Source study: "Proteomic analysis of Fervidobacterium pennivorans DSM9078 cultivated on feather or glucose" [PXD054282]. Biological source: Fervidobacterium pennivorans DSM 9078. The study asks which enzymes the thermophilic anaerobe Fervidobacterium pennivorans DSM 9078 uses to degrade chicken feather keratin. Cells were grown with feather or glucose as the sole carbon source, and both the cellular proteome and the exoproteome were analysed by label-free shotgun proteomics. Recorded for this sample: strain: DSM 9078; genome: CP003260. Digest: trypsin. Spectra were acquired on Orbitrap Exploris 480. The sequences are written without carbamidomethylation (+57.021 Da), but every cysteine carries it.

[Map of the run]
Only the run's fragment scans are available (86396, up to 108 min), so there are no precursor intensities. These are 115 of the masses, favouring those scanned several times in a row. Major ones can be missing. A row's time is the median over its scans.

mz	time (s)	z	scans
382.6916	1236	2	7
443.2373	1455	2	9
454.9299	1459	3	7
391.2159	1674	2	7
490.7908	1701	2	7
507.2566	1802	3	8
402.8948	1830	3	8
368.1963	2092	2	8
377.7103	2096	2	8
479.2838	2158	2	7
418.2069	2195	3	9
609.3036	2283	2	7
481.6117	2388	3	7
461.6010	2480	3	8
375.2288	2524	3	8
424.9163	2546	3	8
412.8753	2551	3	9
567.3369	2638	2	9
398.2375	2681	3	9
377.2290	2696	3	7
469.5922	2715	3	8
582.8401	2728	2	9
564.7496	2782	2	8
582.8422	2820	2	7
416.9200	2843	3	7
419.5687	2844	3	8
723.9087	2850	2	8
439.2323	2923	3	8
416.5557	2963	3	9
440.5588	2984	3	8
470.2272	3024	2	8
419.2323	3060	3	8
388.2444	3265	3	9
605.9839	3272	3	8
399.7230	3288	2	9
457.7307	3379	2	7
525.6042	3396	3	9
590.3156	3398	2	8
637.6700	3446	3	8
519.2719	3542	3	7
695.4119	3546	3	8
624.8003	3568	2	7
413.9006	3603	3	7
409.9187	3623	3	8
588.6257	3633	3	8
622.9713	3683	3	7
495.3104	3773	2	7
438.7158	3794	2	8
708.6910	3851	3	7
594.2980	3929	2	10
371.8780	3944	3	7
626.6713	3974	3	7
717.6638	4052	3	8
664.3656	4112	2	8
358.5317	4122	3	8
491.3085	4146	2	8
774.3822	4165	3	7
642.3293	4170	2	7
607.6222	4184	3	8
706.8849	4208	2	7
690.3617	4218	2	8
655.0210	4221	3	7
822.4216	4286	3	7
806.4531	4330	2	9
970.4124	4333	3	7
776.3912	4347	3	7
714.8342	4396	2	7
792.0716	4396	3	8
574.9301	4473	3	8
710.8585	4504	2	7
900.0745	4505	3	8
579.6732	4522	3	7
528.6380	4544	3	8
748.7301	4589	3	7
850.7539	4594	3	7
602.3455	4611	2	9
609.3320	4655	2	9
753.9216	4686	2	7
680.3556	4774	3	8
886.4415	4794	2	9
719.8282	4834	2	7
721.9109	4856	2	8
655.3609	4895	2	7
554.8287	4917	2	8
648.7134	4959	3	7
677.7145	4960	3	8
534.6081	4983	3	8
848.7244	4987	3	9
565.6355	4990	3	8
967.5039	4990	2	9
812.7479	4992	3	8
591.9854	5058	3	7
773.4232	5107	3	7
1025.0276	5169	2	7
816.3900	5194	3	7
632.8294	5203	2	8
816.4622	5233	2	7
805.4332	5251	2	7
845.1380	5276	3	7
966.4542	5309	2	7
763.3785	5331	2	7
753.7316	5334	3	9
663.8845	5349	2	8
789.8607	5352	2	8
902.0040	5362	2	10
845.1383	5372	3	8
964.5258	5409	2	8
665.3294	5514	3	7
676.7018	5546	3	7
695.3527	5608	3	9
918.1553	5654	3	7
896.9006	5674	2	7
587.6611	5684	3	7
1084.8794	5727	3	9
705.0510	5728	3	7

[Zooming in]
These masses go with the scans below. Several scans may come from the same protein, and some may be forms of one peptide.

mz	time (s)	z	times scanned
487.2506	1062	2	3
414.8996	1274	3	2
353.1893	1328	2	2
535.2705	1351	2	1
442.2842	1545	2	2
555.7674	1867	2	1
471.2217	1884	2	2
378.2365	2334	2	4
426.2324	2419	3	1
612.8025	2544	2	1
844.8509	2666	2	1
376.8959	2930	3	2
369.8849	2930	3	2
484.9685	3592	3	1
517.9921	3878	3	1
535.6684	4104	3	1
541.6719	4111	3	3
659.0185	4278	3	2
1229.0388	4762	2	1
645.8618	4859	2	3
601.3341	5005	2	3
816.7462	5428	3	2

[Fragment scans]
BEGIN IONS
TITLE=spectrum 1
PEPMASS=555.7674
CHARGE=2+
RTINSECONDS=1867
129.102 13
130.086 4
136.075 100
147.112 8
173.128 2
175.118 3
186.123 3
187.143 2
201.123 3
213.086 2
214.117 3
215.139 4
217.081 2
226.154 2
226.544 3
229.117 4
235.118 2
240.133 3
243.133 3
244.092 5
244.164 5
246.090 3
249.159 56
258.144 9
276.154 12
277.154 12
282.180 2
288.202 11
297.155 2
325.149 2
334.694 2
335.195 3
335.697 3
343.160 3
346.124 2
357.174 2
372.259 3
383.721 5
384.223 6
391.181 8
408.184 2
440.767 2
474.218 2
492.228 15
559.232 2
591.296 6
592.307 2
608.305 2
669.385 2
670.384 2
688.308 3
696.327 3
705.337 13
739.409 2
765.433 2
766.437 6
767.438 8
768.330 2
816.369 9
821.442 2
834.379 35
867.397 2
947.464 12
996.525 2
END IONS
Proposed sequence: YLENVTDEK (99%)
Protein: DAK2 domain fusion protein YloV (Ferpe_0055, H9U9M4)
Peak identities:
- y1-H2O, 129.102
- y1-NH3, 130.086
- imm Y, 136.075
- y1, 147.112
- VT-CO internal, 173.128
- NV-CO internal, 186.123
- VT internal, 201.123
- NV internal, 214.117
- LE-CO internal, 215.139
- TD internal, 217.081
- LE internal, 243.133
- EN internal, 244.092
- a2, 249.159
- y2-H2O, 258.144
- y2, 276.154
- b2, 277.154
- ENV-H2O internal, 325.149
- ENV internal, 343.160
- TDE internal, 346.124
- LEN internal, 357.174
- y3, 391.181
- y4-H2O, 474.218
- y4, 492.228
- y5, 591.296
- y6-NH3, 688.308
- y6, 705.337
- y7-H2O, 816.369
- y7, 834.379
- y8, 947.464

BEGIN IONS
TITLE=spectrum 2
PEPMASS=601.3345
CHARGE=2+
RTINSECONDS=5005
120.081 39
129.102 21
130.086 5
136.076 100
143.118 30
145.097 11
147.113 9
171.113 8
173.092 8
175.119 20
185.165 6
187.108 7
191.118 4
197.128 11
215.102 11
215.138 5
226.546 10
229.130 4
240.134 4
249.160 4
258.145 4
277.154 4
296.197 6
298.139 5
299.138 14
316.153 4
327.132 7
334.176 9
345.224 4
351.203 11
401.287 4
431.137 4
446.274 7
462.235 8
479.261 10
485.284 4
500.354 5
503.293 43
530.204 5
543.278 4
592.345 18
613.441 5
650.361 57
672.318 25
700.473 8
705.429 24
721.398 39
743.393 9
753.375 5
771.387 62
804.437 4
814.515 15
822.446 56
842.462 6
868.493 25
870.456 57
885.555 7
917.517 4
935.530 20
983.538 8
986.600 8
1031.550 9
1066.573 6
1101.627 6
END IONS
Proposed sequence: GLYYIIQGFK (99%)
Protein: DAK2 domain fusion protein YloV (Ferpe_0055, H9U9M4)
Peak identities:
- imm F, 120.081
- y1-H2O, 129.102
- y1-NH3, 130.086
- imm Y, 136.076
- a2, 143.118
- y1, 147.113
- b2, 171.113
- y2-NH3, 277.154
- b3, 334.176
- y3, 351.203
- y4-NH3, 462.235
- y4, 479.261
- y5, 592.345
- y6, 705.429
- y7, 868.493
- y8, 1031.550

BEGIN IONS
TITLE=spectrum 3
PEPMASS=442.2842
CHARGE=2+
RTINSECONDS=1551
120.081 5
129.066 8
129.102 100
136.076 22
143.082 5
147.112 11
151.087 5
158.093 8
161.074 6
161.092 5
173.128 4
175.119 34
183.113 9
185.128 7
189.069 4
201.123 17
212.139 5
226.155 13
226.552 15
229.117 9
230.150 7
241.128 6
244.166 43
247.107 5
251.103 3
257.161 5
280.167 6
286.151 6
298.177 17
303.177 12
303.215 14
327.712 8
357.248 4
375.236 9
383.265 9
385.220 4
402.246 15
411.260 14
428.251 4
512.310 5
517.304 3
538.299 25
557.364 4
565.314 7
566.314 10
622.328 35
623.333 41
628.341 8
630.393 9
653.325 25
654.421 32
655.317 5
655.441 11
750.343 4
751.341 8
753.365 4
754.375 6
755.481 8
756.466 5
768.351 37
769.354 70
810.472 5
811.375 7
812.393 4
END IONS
Proposed sequence: KTPSLLPK (90%)
Protein: DAK2 domain fusion protein YloV (Ferpe_0055, H9U9M4)
Peak identities:
- y1-H2O, 129.102
- y1, 147.112
- b2-H2O, 212.139
- y2-H2O, 226.155
- b2, 230.150
- y2, 244.166
- y6++, 327.712
- y3, 357.248
- y5, 557.364
- y6, 654.421

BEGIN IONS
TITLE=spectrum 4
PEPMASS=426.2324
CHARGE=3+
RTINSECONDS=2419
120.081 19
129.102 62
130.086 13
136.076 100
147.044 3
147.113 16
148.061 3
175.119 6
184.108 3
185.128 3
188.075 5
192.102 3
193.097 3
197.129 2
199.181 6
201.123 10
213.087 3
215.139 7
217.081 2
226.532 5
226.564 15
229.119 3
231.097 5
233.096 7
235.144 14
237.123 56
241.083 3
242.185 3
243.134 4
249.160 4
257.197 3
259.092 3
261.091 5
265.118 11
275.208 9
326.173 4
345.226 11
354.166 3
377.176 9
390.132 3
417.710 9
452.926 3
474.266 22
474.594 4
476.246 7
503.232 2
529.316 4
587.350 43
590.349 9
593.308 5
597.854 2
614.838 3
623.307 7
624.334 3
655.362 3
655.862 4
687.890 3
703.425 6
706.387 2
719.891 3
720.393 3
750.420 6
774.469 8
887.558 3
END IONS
Proposed sequence: MEELALDTVKK (45%) or MEEIALDTVKK (45%)
Protein: DAK2 domain fusion protein YloV (Ferpe_0055, H9U9M4)
Peak identities, taking the likeliest candidate:
- y1-H2O, 129.102
- y1-NH3, 130.086
- y1, 147.113
- a2, 233.096
- y2-H2O, 257.197
- b2, 261.091
- y2, 275.208
- b3, 390.132
- y5, 590.349
- y6, 703.425
- y7, 774.469
- y8, 887.558

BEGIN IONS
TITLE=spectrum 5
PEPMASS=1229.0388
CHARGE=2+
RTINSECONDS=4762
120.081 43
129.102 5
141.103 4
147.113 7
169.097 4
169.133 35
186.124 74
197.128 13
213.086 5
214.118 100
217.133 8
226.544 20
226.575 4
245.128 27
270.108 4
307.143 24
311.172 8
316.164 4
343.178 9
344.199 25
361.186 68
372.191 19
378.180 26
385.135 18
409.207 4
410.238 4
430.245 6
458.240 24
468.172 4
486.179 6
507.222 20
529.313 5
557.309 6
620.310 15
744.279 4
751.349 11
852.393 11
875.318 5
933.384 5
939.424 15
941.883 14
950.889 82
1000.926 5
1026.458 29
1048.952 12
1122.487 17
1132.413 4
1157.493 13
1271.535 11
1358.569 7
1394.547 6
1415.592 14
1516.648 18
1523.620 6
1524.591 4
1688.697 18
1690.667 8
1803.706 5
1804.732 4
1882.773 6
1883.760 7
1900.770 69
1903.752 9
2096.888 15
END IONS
Proposed sequence: NVFPVPDGDTGSNMSSTMLEACK (99%)
Protein: DAK2 domain fusion protein YloV (Ferpe_0055, H9U9M4)
Peak identities:
- imm F, 120.081
- y1-H2O, 129.102
- y1, 147.113
- PV-CO internal, 169.133
- a2, 186.124
- PV internal, 197.128
- PD internal, 213.086
- b2, 214.118
- FP-CO internal, 217.133
- FP internal, 245.128
- PDG internal, 270.108
- y2, 307.143
- b3-H2O, 343.178
- VFP internal, 344.199
- b3, 361.186
- y3, 378.180
- PDGD internal, 385.135
- PVPD internal, 409.207
- a4, 430.245
- b4, 458.240
- PDGDT internal, 486.179
- y4, 507.222
- a5, 529.313
- b5, 557.309
- y5, 620.310
- y6, 751.349
- y7, 852.393
- y8, 939.424
- y18-H2O++, 941.883
- y18++, 950.889
- y9, 1026.458
- y20++, 1048.952
- y21++, 1122.487
- y10, 1157.493
- y11, 1271.535
- y12, 1358.569
- y13, 1415.592
- y14, 1516.648
- y16, 1688.697
- y17, 1803.706
- y18-H2O, 1882.773
- y18-NH3, 1883.760
- y18, 1900.770
- y20, 2096.888

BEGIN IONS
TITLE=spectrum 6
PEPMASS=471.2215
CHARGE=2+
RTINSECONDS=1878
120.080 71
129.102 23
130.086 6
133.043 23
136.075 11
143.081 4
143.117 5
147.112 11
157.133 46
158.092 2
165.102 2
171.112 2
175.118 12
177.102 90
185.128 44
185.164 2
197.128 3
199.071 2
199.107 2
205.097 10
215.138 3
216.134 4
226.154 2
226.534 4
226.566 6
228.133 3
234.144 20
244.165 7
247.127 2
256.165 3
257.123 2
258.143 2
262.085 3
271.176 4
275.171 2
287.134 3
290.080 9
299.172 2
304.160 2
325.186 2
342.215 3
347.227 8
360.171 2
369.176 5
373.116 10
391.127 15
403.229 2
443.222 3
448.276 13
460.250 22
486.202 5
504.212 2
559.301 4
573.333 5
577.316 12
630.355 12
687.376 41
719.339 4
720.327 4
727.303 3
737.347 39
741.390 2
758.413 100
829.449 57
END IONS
Proposed sequence: GFCETLSK (99%)
Protein: DAK2 domain fusion protein YloV (Ferpe_0055, H9U9M4)
Peak identities:
- imm F, 120.080
- y1-H2O, 129.102
- y1-NH3, 130.086
- imm C(cam), 133.043
- y1, 147.112
- a2, 177.102
- b2, 205.097
- y2-H2O, 216.134
- y2, 234.144
- y3, 347.227
- y6-H2O++, 360.171
- y6++, 369.176
- CET-H2O internal, 373.116
- CET internal, 391.127
- y4, 448.276
- CETL internal, 504.212
- y5-H2O, 559.301
- y5, 577.316
- y6-H2O, 719.339
- y6-NH3, 720.327
- y6, 737.347
Probably mixed in: IAAGGIGVER [z=2] - y1 175.118, b2 185.128, b3 256.165, y2 304.160, y3 403.229, y4 460.250, y5 573.333, y6 630.355, y7 687.376, y8 758.413, y9 829.449

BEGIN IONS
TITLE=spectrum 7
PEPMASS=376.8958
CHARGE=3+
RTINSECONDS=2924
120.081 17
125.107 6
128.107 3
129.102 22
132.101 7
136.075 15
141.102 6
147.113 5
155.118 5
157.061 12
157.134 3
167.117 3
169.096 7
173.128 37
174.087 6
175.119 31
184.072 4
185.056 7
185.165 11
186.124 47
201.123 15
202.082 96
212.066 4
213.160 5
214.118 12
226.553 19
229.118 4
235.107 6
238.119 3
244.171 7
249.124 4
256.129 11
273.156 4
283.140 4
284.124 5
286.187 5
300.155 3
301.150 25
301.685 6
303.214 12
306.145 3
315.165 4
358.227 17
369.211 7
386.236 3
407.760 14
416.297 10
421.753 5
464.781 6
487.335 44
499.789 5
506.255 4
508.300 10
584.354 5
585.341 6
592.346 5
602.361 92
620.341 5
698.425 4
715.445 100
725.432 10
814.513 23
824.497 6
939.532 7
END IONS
Proposed sequence: LSNVLDAIKR (99%)
Protein: DAK2 domain fusion protein YloV (Ferpe_0055, H9U9M4)
Peak identities:
- a2, 173.128
- SN-CO internal, 174.087
- y1, 175.119
- SN-H2O internal, 184.072
- VL-CO internal, 185.165
- NV-CO internal, 186.124
- b2, 201.123
- SN internal, 202.082
- VL internal, 213.160
- NV internal, 214.118
- LD internal, 229.118
- y4++, 244.171
- SNV-H2O internal, 283.140
- y2-NH3, 286.187
- LDA internal, 300.155
- SNV internal, 301.150
- y5++, 301.685
- y2, 303.214
- b3, 315.165
- y6++, 358.227
- y7++, 407.760
- y3, 416.297
- y8++, 464.781
- y4, 487.335
- y9-NH3++, 499.789
- y9++, 508.300
- y5-H2O, 584.354
- y5, 602.361
- y6-NH3, 698.425
- y6, 715.445
- y7, 814.513

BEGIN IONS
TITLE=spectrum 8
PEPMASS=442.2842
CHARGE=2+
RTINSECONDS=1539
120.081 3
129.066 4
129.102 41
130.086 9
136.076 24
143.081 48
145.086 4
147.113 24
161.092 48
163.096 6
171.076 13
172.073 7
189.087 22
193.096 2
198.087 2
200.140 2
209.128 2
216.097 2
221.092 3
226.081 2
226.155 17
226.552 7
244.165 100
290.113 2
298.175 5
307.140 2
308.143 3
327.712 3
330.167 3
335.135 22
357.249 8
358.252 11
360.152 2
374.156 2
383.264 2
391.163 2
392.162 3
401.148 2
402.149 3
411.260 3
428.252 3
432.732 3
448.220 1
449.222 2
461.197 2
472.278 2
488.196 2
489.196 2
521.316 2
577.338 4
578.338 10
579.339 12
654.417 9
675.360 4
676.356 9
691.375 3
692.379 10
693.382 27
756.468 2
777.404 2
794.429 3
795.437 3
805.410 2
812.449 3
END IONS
Same precursor as scan 3 and at about the same time. The peaks in common include scan 3's y1, y2, y3, y6 and y6++.
Proposed sequence: KTPSLLPK (95%)
Protein: DAK2 domain fusion protein YloV (Ferpe_0055, H9U9M4)
Peak identities:
- y1-H2O, 129.102
- y1-NH3, 130.086
- y1, 147.113
- y2-H2O, 226.155
- y2, 244.165
- PSL internal, 298.175
- y6++, 327.712
- y3, 357.249
- PSLL internal, 411.260
- y6, 654.417

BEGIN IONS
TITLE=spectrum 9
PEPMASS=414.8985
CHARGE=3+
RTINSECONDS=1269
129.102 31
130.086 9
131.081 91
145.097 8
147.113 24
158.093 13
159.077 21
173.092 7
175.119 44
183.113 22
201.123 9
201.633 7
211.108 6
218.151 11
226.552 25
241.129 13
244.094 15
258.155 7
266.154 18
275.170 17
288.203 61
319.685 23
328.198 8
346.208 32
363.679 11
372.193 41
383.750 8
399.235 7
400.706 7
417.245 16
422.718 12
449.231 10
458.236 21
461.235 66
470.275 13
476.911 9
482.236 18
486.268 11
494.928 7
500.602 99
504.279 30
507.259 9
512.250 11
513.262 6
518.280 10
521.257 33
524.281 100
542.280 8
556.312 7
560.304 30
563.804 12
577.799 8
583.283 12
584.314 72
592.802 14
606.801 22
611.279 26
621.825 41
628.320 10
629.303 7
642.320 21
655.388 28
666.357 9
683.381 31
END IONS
Proposed sequence: LREANVVDAGAK (99%)
Protein: DAK2 domain fusion protein YloV (Ferpe_0055, H9U9M4)
Peak identities:
- y1-H2O, 129.102
- y1-NH3, 130.086
- y1, 147.113
- y2-NH3, 201.123
- y2, 218.151
- DAG internal, 244.094
- y3, 275.170
- y4-H2O, 328.198
- y4, 346.208
- b3, 399.235
- y5, 461.235
- b4, 470.275
- y6, 560.304
- b5, 584.314
- a6, 655.388
- b6-NH3, 666.357
- b6, 683.381

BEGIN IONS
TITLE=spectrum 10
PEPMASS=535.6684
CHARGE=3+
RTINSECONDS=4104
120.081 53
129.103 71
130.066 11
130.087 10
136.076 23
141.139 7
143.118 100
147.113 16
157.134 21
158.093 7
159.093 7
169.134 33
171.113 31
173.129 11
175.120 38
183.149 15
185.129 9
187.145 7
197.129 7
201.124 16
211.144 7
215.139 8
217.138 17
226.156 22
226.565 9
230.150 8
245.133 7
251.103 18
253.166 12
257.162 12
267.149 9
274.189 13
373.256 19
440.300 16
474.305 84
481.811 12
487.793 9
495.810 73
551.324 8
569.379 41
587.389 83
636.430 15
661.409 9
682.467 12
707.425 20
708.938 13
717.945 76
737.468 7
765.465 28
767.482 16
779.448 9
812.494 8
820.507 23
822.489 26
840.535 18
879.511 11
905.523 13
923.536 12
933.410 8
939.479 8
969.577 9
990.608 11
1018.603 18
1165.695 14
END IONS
Proposed sequence: not identified

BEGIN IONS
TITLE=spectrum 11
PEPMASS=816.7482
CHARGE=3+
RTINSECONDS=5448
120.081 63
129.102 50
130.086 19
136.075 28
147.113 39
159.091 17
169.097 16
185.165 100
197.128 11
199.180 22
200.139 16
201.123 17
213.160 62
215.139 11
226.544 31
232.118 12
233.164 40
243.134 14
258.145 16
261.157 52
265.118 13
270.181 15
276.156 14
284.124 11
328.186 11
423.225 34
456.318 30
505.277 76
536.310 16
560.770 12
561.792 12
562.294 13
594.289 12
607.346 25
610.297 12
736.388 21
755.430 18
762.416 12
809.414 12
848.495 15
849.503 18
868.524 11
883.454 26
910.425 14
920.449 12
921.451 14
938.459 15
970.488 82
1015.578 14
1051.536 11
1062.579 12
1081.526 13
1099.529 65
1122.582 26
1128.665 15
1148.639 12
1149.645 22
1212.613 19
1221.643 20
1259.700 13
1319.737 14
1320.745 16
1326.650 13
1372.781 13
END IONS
Proposed sequence: VLDEHSKELANLESFEALFEK (99%)
Protein: DAK2 domain fusion protein YloV (Ferpe_0055, H9U9M4)
Peak identities:
- imm F, 120.081
- y1-H2O, 129.102
- y1-NH3, 130.086
- y1, 147.113
- a2, 185.165
- b2, 213.160
- EL-CO internal, 215.139
- LF-CO internal, 233.164
- EL internal, 243.134
- y2-H2O, 258.145
- LF internal, 261.157
- y2, 276.156
- b3, 328.186
- y3, 423.225
- y4, 536.310
- b10++, 561.792
- b10++ 13C, 562.294
- b5, 594.289
- y5, 607.346
- b11-NH3++, 610.297
- y6, 736.388
- b7, 809.414
- y7, 883.454
- b8-H2O, 920.449
- b16++, 921.451
- b8, 938.459
- y8, 970.488
- b9, 1051.536
- y9-H2O, 1081.526
- y9, 1099.529
- b10, 1122.582
- y10, 1212.613
- y11, 1326.650

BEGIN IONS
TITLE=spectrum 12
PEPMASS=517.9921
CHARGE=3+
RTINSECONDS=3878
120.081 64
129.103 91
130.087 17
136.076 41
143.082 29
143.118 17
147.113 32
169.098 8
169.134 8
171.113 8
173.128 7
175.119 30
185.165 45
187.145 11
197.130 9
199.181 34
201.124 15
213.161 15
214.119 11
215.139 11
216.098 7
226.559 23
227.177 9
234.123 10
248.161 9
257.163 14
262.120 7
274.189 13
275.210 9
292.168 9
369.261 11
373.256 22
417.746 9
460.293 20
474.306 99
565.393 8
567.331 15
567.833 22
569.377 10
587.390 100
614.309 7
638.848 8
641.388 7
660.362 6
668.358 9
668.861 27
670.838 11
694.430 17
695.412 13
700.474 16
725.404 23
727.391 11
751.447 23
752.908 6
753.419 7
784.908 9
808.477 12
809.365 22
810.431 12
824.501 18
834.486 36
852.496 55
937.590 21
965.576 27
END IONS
Proposed sequence: VLRPVEGTILTVVR (99%)
Protein: DAK2 domain fusion protein YloV (Ferpe_0055, H9U9M4)
Peak identities:
- PV-CO internal, 169.134
- TV-CO internal, 173.128
- y1, 175.119
- a2, 185.165
- TI-CO internal, 187.145
- PV internal, 197.130
- IL-CO internal, 199.181
- TV internal, 201.124
- b2, 213.161
- TI internal, 215.139
- IL internal, 227.177
- y2-NH3, 257.163
- y2, 274.189
- b3, 369.261
- y3, 373.256
- b8-H2O++, 417.746
- y4, 474.306
- y5-H2O, 569.377
- y5, 587.390
- b6, 694.430
- y6, 700.474
- b7, 751.447
- a8, 824.501
- b8-H2O, 834.486
- b8, 852.496
- a9, 937.590
- b9, 965.576

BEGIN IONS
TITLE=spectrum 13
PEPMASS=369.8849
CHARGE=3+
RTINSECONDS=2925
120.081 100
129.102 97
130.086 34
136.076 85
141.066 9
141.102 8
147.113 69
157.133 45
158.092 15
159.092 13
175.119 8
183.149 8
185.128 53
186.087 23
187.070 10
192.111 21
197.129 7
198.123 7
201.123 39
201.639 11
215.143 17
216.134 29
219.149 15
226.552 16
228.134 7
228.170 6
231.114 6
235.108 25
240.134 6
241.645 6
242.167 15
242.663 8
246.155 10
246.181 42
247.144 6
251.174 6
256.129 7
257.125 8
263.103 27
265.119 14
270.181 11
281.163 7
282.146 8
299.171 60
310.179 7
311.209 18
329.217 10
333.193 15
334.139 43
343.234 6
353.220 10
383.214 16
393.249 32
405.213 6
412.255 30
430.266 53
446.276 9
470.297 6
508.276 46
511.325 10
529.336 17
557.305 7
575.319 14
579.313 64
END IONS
Proposed sequence: SKLTVADFVK (99%)
Protein: DAK2 domain fusion protein YloV (Ferpe_0055, H9U9M4)
Peak identities:
- imm F, 120.081
- y1-H2O, 129.102
- y1-NH3, 130.086
- y1, 147.113
- y3++, 197.129
- b2-H2O, 198.123
- b2, 216.134
- y2-H2O, 228.170
- y2, 246.181
- b3-H2O, 311.209
- b3, 329.217
- ADF internal, 334.139
- KLT internal, 343.234
- y3, 393.249
- b4-H2O, 412.255
- b4, 430.266
- y4, 508.276
- b5-H2O, 511.325
- b5, 529.336
- y5, 579.313

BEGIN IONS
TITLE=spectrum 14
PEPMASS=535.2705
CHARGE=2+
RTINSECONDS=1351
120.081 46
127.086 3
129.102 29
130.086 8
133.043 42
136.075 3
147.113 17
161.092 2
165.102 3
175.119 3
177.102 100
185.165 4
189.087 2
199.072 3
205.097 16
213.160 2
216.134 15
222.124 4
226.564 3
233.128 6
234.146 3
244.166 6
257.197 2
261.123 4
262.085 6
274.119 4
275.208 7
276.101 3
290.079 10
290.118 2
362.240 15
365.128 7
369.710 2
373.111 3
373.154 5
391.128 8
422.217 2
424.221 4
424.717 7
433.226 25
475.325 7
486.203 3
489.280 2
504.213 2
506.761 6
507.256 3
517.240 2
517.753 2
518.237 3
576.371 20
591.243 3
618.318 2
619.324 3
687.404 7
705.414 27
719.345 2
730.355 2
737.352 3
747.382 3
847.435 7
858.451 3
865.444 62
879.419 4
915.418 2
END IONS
Relative to scan 6, the neutral mass is about 128.10 Da heavier. The peaks in common include that scan's b2 and y1. Moved by the same mass: that scan's y2 to 362.240 (y3 here), y3 to 475.325 (y4 here), y4 to 576.371 (y5 here), y5 to 705.414 (y6 here), y6 to 865.444 (y7 here).
Proposed sequence: GFCETLSKK (99%)
Protein: DAK2 domain fusion protein YloV (Ferpe_0055, H9U9M4)
Peak identities:
- imm F, 120.081
- y1-H2O, 129.102
- y1-NH3, 130.086
- imm C(cam), 133.043
- y1, 147.113
- a2, 177.102
- b2, 205.097
- SK internal, 216.134
- y2-H2O, 257.197
- CE-CO internal, 262.085
- y2, 275.208
- CE internal, 290.079
- y3, 362.240
- b3, 365.128
- CET internal, 391.128
- y7-H2O++, 424.221
- y7-NH3++, 424.717
- y7++, 433.226
- y4, 475.325
- CETL internal, 504.213
- y8++, 506.761
- y5, 576.371
- y6-H2O, 687.404
- y6, 705.414
- y7-H2O, 847.435
- y7, 865.444

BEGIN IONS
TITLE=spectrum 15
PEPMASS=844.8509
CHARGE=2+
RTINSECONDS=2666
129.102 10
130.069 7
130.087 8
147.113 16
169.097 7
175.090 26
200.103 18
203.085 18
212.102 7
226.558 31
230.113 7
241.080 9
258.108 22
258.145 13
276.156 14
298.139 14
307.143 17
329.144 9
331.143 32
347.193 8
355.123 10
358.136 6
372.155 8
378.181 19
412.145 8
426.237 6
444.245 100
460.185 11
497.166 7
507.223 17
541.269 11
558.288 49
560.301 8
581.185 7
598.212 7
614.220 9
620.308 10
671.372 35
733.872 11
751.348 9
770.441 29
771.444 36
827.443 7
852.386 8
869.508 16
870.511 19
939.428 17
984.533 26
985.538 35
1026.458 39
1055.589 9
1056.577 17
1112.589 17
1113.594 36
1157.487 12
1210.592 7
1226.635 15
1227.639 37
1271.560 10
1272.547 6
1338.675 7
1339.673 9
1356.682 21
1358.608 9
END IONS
Compared with scan 5, the neutral mass is about 768.38 Da lighter. The peaks in common include scan 5's y1, y2, y3, y4, y5, y6, y8 and y9.
Proposed sequence: GDTGSNMSSTMLEACK (99%)
Protein: DAK2 domain fusion protein YloV (Ferpe_0055, H9U9M4)
Peak identities:
- y1-H2O, 129.102
- y1-NH3, 130.087
- y1, 147.113
- y2, 307.143
- y3, 378.181
- y4, 507.223
- y5, 620.308
- y6, 751.348
- y8, 939.428
- y9, 1026.458

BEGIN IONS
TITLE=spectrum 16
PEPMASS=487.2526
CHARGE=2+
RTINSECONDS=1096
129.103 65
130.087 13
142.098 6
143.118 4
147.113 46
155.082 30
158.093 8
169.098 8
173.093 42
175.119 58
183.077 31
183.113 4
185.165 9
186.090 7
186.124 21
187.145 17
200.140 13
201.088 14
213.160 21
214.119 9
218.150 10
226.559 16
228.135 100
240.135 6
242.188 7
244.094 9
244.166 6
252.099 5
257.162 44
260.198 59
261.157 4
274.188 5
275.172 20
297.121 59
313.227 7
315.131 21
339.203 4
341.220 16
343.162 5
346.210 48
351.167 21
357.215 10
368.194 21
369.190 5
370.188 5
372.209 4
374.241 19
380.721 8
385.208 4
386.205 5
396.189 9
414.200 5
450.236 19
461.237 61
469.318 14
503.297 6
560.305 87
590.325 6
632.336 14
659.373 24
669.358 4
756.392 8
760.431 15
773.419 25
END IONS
Compared with scan 9, this peptide measures about 269.18 Da lighter. Recurring here: that scan's y1, y2, y3, y4, y5 and y6. Shifted by that mass: scan 9's b4 to 201.088 (b2 here), b5 to 315.131 (b3 here), b6 to 414.200 (b4 here).
Proposed sequence: EANVVDAGAK (99%)
Protein: DAK2 domain fusion protein YloV (Ferpe_0055, H9U9M4)
Peak identities:
- y1-H2O, 129.103
- y1-NH3, 130.087
- y1, 147.113
- AN-CO internal, 158.093
- a2, 173.093
- b2-H2O, 183.077
- AN internal, 186.090
- NV-CO internal, 186.124
- y2-H2O, 200.140
- b2, 201.088
- NV internal, 214.119
- y2, 218.150
- DAG internal, 244.094
- y3-H2O, 257.162
- y3, 275.172
- b3-H2O, 297.121
- b3, 315.131
- VDAG internal, 343.162
- y4, 346.210
- VVDA internal, 385.208
- a4, 386.205
- b4-H2O, 396.189
- b4, 414.200
- y5, 461.237
- y6, 560.305
- y7, 659.373
- y8-NH3, 756.392
- y8, 773.419

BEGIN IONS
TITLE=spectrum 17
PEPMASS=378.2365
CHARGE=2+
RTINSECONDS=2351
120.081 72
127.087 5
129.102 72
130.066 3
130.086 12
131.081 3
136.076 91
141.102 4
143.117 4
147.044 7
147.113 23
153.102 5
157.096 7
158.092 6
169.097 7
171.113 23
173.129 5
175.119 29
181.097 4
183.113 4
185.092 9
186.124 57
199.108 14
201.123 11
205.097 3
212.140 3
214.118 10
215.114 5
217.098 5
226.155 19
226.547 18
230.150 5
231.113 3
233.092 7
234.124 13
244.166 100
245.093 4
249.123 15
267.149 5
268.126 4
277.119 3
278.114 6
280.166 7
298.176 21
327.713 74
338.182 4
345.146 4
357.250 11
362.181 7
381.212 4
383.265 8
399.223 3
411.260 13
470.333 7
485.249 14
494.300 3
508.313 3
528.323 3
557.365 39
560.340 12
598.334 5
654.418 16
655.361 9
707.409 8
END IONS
Relative to scan 3, this peptide measures about 128.10 Da lighter. The peaks in common include that scan's y1, y2, y3, y5, y6 and y6++.
Proposed sequence: TPSLLPK (99%)
Protein: DAK2 domain fusion protein YloV (Ferpe_0055, H9U9M4)
Peak identities:
- y1-H2O, 129.102
- y1-NH3, 130.086
- y1, 147.113
- a2, 171.113
- b2-H2O, 181.097
- b2, 199.108
- y2-H2O, 226.155
- y2, 244.166
- b3-H2O, 268.126
- PSL-H2O internal, 280.166
- PSL internal, 298.176
- y6++, 327.713
- y3, 357.250
- b4-H2O, 381.212
- b4, 399.223
- PSLL internal, 411.260
- y4, 470.333
- b5-H2O, 494.300
- PSLLP internal, 508.313
- y5, 557.365
- y6, 654.418

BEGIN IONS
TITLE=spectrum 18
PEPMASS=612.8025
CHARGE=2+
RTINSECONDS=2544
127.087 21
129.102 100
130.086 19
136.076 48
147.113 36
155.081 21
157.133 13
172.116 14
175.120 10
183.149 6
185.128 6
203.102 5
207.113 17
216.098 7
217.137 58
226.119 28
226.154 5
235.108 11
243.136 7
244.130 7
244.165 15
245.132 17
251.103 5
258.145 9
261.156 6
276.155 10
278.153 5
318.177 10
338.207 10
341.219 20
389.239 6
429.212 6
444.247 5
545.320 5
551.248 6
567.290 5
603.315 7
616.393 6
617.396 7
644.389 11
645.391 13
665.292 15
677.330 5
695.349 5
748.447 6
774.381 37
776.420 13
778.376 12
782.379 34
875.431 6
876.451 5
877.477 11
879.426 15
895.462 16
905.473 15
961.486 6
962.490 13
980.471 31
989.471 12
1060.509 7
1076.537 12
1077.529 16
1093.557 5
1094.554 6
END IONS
Proposed sequence: MLTTINGSEMK (99%)
Protein: DAK2 domain fusion protein YloV (Ferpe_0055, H9U9M4)
Peak identities:
- y1-H2O, 129.102
- y1-NH3, 130.086
- y1, 147.113
- a2, 217.137
- b2, 245.132
- y2, 278.153
- b4-H2O, 429.212
- y5, 551.248
- y6, 665.292
- y7, 778.376
- y8, 879.426
- y9, 980.471
- y10-NH3, 1076.537
- y10, 1093.557
- y10 13C, 1094.554

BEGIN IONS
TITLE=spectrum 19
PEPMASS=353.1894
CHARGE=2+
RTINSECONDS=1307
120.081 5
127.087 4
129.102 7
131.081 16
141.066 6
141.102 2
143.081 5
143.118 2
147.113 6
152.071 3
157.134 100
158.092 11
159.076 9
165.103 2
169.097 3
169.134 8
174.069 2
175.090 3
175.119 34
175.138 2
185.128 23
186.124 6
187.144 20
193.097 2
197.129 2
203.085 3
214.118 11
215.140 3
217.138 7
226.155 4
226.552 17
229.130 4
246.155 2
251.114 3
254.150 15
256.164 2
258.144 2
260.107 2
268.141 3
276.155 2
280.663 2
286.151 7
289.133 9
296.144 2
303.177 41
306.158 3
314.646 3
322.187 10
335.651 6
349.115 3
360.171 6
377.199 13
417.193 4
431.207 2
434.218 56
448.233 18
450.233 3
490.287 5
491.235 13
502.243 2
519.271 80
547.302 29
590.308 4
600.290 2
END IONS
Proposed sequence: GTLMGAR (99%)
Protein: DAK2 domain fusion protein YloV (Ferpe_0055, H9U9M4)
Peak identities:
- a2, 131.081
- b2-H2O, 141.066
- y1-NH3, 158.092
- b2, 159.076
- y1, 175.119
- y2-NH3, 229.130
- y2, 246.155
- b3-H2O, 254.150
- MGA internal, 260.107
- y3-NH3, 286.151
- y3, 303.177
- y4-NH3, 417.193
- y4, 434.218
- y5, 547.302
Probably mixed in: AIAAAMR [z=2] - b2 185.128, b3 256.164, y2 306.158, y3 377.199, y4 448.233, y5 519.271

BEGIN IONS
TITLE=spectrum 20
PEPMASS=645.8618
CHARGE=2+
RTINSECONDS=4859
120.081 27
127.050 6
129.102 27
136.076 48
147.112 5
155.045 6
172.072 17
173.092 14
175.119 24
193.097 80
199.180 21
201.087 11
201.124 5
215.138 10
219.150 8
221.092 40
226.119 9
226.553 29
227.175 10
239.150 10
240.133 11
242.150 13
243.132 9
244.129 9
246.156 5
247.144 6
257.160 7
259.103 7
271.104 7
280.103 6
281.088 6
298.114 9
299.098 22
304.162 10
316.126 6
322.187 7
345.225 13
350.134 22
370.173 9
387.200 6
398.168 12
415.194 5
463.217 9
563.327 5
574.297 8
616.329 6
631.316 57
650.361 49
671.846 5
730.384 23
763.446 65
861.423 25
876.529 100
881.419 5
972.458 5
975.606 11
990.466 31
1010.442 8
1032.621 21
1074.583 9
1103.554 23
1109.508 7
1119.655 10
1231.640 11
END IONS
Proposed sequence: GNSGVILSQIFR (99%)
Protein: DAK2 domain fusion protein YloV (Ferpe_0055, H9U9M4)
Peak identities:
- imm F, 120.081
- b2-NH3, 155.045
- b2, 172.072
- y1, 175.119
- SGV-H2O internal, 226.119
- SGV internal, 244.129
- b3, 259.103
- b4-H2O, 298.114
- b4-NH3, 299.098
- b4, 316.126
- y2, 322.187
- a5, 387.200
- b5-NH3, 398.168
- b5, 415.194
- y4, 563.327
- y5, 650.361
- y6, 763.446
- y7, 876.529
- y8, 975.606
- y9, 1032.621
- y10, 1119.655
Probably mixed in: GYEIIQKIEMVGNDVAR [z=3] - b2 221.092, y2 246.156, y3 345.225, b3 350.134, b4 463.217, y5 574.297, y6 631.316, y7 730.384, y8 861.423, y9 990.466, b9 1074.583, y10 1103.554, y11 1231.640

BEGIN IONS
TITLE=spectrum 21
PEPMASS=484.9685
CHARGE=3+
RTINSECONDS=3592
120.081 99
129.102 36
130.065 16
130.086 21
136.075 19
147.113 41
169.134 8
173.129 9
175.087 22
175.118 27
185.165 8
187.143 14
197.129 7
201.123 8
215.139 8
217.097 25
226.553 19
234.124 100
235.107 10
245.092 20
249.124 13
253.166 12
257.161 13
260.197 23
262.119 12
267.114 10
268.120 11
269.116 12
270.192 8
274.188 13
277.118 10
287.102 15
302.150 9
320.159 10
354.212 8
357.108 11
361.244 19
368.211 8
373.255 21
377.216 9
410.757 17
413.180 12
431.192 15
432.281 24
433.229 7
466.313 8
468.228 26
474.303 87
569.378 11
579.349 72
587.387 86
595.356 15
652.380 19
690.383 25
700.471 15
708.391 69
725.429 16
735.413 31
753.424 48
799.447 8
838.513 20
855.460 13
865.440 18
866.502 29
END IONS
Against scan 12, this peptide measures about 99.07 Da lighter. The peaks in common include that scan's y1, y2, y3, y4, y5 and y6. Shifted by that mass: scan 12's b3 to 270.192 (b2 here), b6 to 595.356 (b5 here), b7 to 652.380 (b6 here), b8 to 753.424 (b7 here), b9 to 866.502 (b8 here).
Proposed sequence: LRPVEGTILTVVR (99%)
Protein: DAK2 domain fusion protein YloV (Ferpe_0055, H9U9M4)
Peak identities:
- y1, 175.118
- b2-NH3, 253.166
- y2-NH3, 257.161
- b2, 270.192
- y2, 274.188
- b7-H2O++, 368.211
- y3, 373.255
- b7++, 377.216
- b4, 466.313
- y4, 474.303
- y5-H2O, 569.378
- y5, 587.387
- b5, 595.356
- b6, 652.380
- y6, 700.471
- a7, 725.429
- b7-H2O, 735.413
- b7, 753.424
- a8, 838.513
- b8, 866.502

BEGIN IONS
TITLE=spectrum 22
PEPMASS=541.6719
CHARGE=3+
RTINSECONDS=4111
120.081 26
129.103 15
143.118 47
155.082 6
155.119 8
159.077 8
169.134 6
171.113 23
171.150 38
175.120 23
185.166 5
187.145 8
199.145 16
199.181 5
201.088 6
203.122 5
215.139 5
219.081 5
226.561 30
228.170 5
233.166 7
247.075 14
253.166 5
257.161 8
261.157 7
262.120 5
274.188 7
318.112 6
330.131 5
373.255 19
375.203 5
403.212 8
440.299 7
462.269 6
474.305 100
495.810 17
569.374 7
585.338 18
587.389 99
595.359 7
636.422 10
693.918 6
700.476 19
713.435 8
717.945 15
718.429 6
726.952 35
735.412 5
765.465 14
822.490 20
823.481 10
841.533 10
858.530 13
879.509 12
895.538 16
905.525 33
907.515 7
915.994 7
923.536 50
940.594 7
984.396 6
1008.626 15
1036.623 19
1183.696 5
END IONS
Against scan 12, this peptide measures about 71.04 Da heavier. Shared peaks include that scan's y1, y2, y3, y4, y5 and y6. Moved by the same mass: scan 12's b3 to 440.299 (b4 here), b6 to 765.465 (b7 here), b7 to 822.490 (b8 here), b8 to 923.536 (b9 here), b9 to 1036.623 (b10 here).
Proposed sequence: AVLRPVEGTILTVVR (99%)
Protein: DAK2 domain fusion protein YloV (Ferpe_0055, H9U9M4)
Peak identities:
- a2, 143.118
- GT internal, 159.077
- b2, 171.113
- VV-CO internal, 171.150
- y1, 175.120
- TI-CO internal, 187.145
- VV internal, 199.145
- TI internal, 215.139
- y2-NH3, 257.161
- y2, 274.188
- y3, 373.255
- b4, 440.299
- b9++, 462.269
- y4, 474.305
- y5-H2O, 569.374
- y5, 587.389
- b6, 636.422
- y6, 700.476
- y13-H2O++, 717.945
- y13-NH3++, 718.429
- y13++, 726.952
- b7, 765.465
- b8, 822.490
- a9, 895.538
- b9-H2O, 905.525
- b9, 923.536
- a10, 1008.626
- b10, 1036.623
- y11, 1183.696

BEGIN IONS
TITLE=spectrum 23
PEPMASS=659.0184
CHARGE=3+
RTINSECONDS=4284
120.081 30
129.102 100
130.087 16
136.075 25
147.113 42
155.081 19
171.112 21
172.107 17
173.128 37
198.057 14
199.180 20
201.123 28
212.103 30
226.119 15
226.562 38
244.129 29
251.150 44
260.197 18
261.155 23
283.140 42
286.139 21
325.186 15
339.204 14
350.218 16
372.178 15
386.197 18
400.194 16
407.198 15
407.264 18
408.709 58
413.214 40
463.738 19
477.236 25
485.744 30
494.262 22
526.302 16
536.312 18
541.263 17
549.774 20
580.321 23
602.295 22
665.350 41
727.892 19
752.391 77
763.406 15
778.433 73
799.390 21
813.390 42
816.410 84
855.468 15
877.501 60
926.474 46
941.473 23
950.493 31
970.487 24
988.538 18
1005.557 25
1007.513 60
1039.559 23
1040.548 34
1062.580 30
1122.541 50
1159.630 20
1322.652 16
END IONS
Proposed sequence: LHVHTNNPGQVIEEFLK (99%)
Protein: DAK2 domain fusion protein YloV (Ferpe_0055, H9U9M4)
Peak identities:
- imm F, 120.081
- y1-H2O, 129.102
- y1-NH3, 130.087
- y1, 147.113
- PG internal, 155.081
- NP internal, 212.103
- b2, 251.150
- y2, 260.197
- PGQ internal, 283.140
- b3, 350.218
- IEE internal, 372.178
- b7-NH3++, 400.194
- y3, 407.264
- b7++, 408.709
- b9-NH3++, 477.236
- b9++, 485.744
- y4, 536.312
- b10-NH3++, 541.263
- b10++, 549.774
- y10++, 580.321
- y5, 665.350
- y6, 778.433
- b7-NH3, 799.390
- b7, 816.410
- y7, 877.501
- b9, 970.487
- y8-NH3, 988.538
- y8, 1005.557
- y9, 1062.580
- y10, 1159.630

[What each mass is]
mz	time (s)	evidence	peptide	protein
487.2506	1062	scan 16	EANVVDAGAK	DAK2 domain fusion protein YloV (H9U9M4)
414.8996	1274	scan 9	LREANVVDAGAK	DAK2 domain fusion protein YloV (H9U9M4)
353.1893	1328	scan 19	GTLMGAR	DAK2 domain fusion protein YloV (H9U9M4)
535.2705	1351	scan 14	GFCETLSKK	DAK2 domain fusion protein YloV (H9U9M4)
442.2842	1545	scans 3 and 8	KTPSLLPK	DAK2 domain fusion protein YloV (H9U9M4)
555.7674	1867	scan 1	YLENVTDEK	DAK2 domain fusion protein YloV (H9U9M4)
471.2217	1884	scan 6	GFCETLSK	DAK2 domain fusion protein YloV (H9U9M4)
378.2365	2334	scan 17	TPSLLPK	DAK2 domain fusion protein YloV (H9U9M4)
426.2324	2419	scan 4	MEELALDTVKK (I or L uncertain)	DAK2 domain fusion protein YloV (H9U9M4)
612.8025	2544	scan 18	MLTTINGSEMK	DAK2 domain fusion protein YloV (H9U9M4)
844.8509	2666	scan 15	GDTGSNMSSTMLEACK	DAK2 domain fusion protein YloV (H9U9M4)
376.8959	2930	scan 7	LSNVLDAIKR	DAK2 domain fusion protein YloV (H9U9M4)
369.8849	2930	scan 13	SKLTVADFVK	DAK2 domain fusion protein YloV (H9U9M4)
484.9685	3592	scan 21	LRPVEGTILTVVR	DAK2 domain fusion protein YloV (H9U9M4)
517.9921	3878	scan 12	VLRPVEGTILTVVR	DAK2 domain fusion protein YloV (H9U9M4)
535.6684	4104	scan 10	unknown	-
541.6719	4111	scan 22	AVLRPVEGTILTVVR	DAK2 domain fusion protein YloV (H9U9M4)
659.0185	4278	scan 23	LHVHTNNPGQVIEEFLK	DAK2 domain fusion protein YloV (H9U9M4)
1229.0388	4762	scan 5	NVFPVPDGDTGSNMSSTMLEACK	DAK2 domain fusion protein YloV (H9U9M4)
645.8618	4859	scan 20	GNSGVILSQIFR	DAK2 domain fusion protein YloV (H9U9M4)
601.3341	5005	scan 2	GLYYIIQGFK	DAK2 domain fusion protein YloV (H9U9M4)
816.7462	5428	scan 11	VLDEHSKELANLESFEALFEK	DAK2 domain fusion protein YloV (H9U9M4)

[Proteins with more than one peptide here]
- Scans 1, 2, 3, 4, 5, 6, 7, 8, 9, 11, 12, 13, 14, 15, 16, 17, 18, 19, 20, 21, 22 and 23: 21 peptides of DAK2 domain fusion protein YloV (Ferpe_0055, H9U9M4). These scans cover residues 1-11, 32-111, 123-198 and 273-289 of its 538 residues.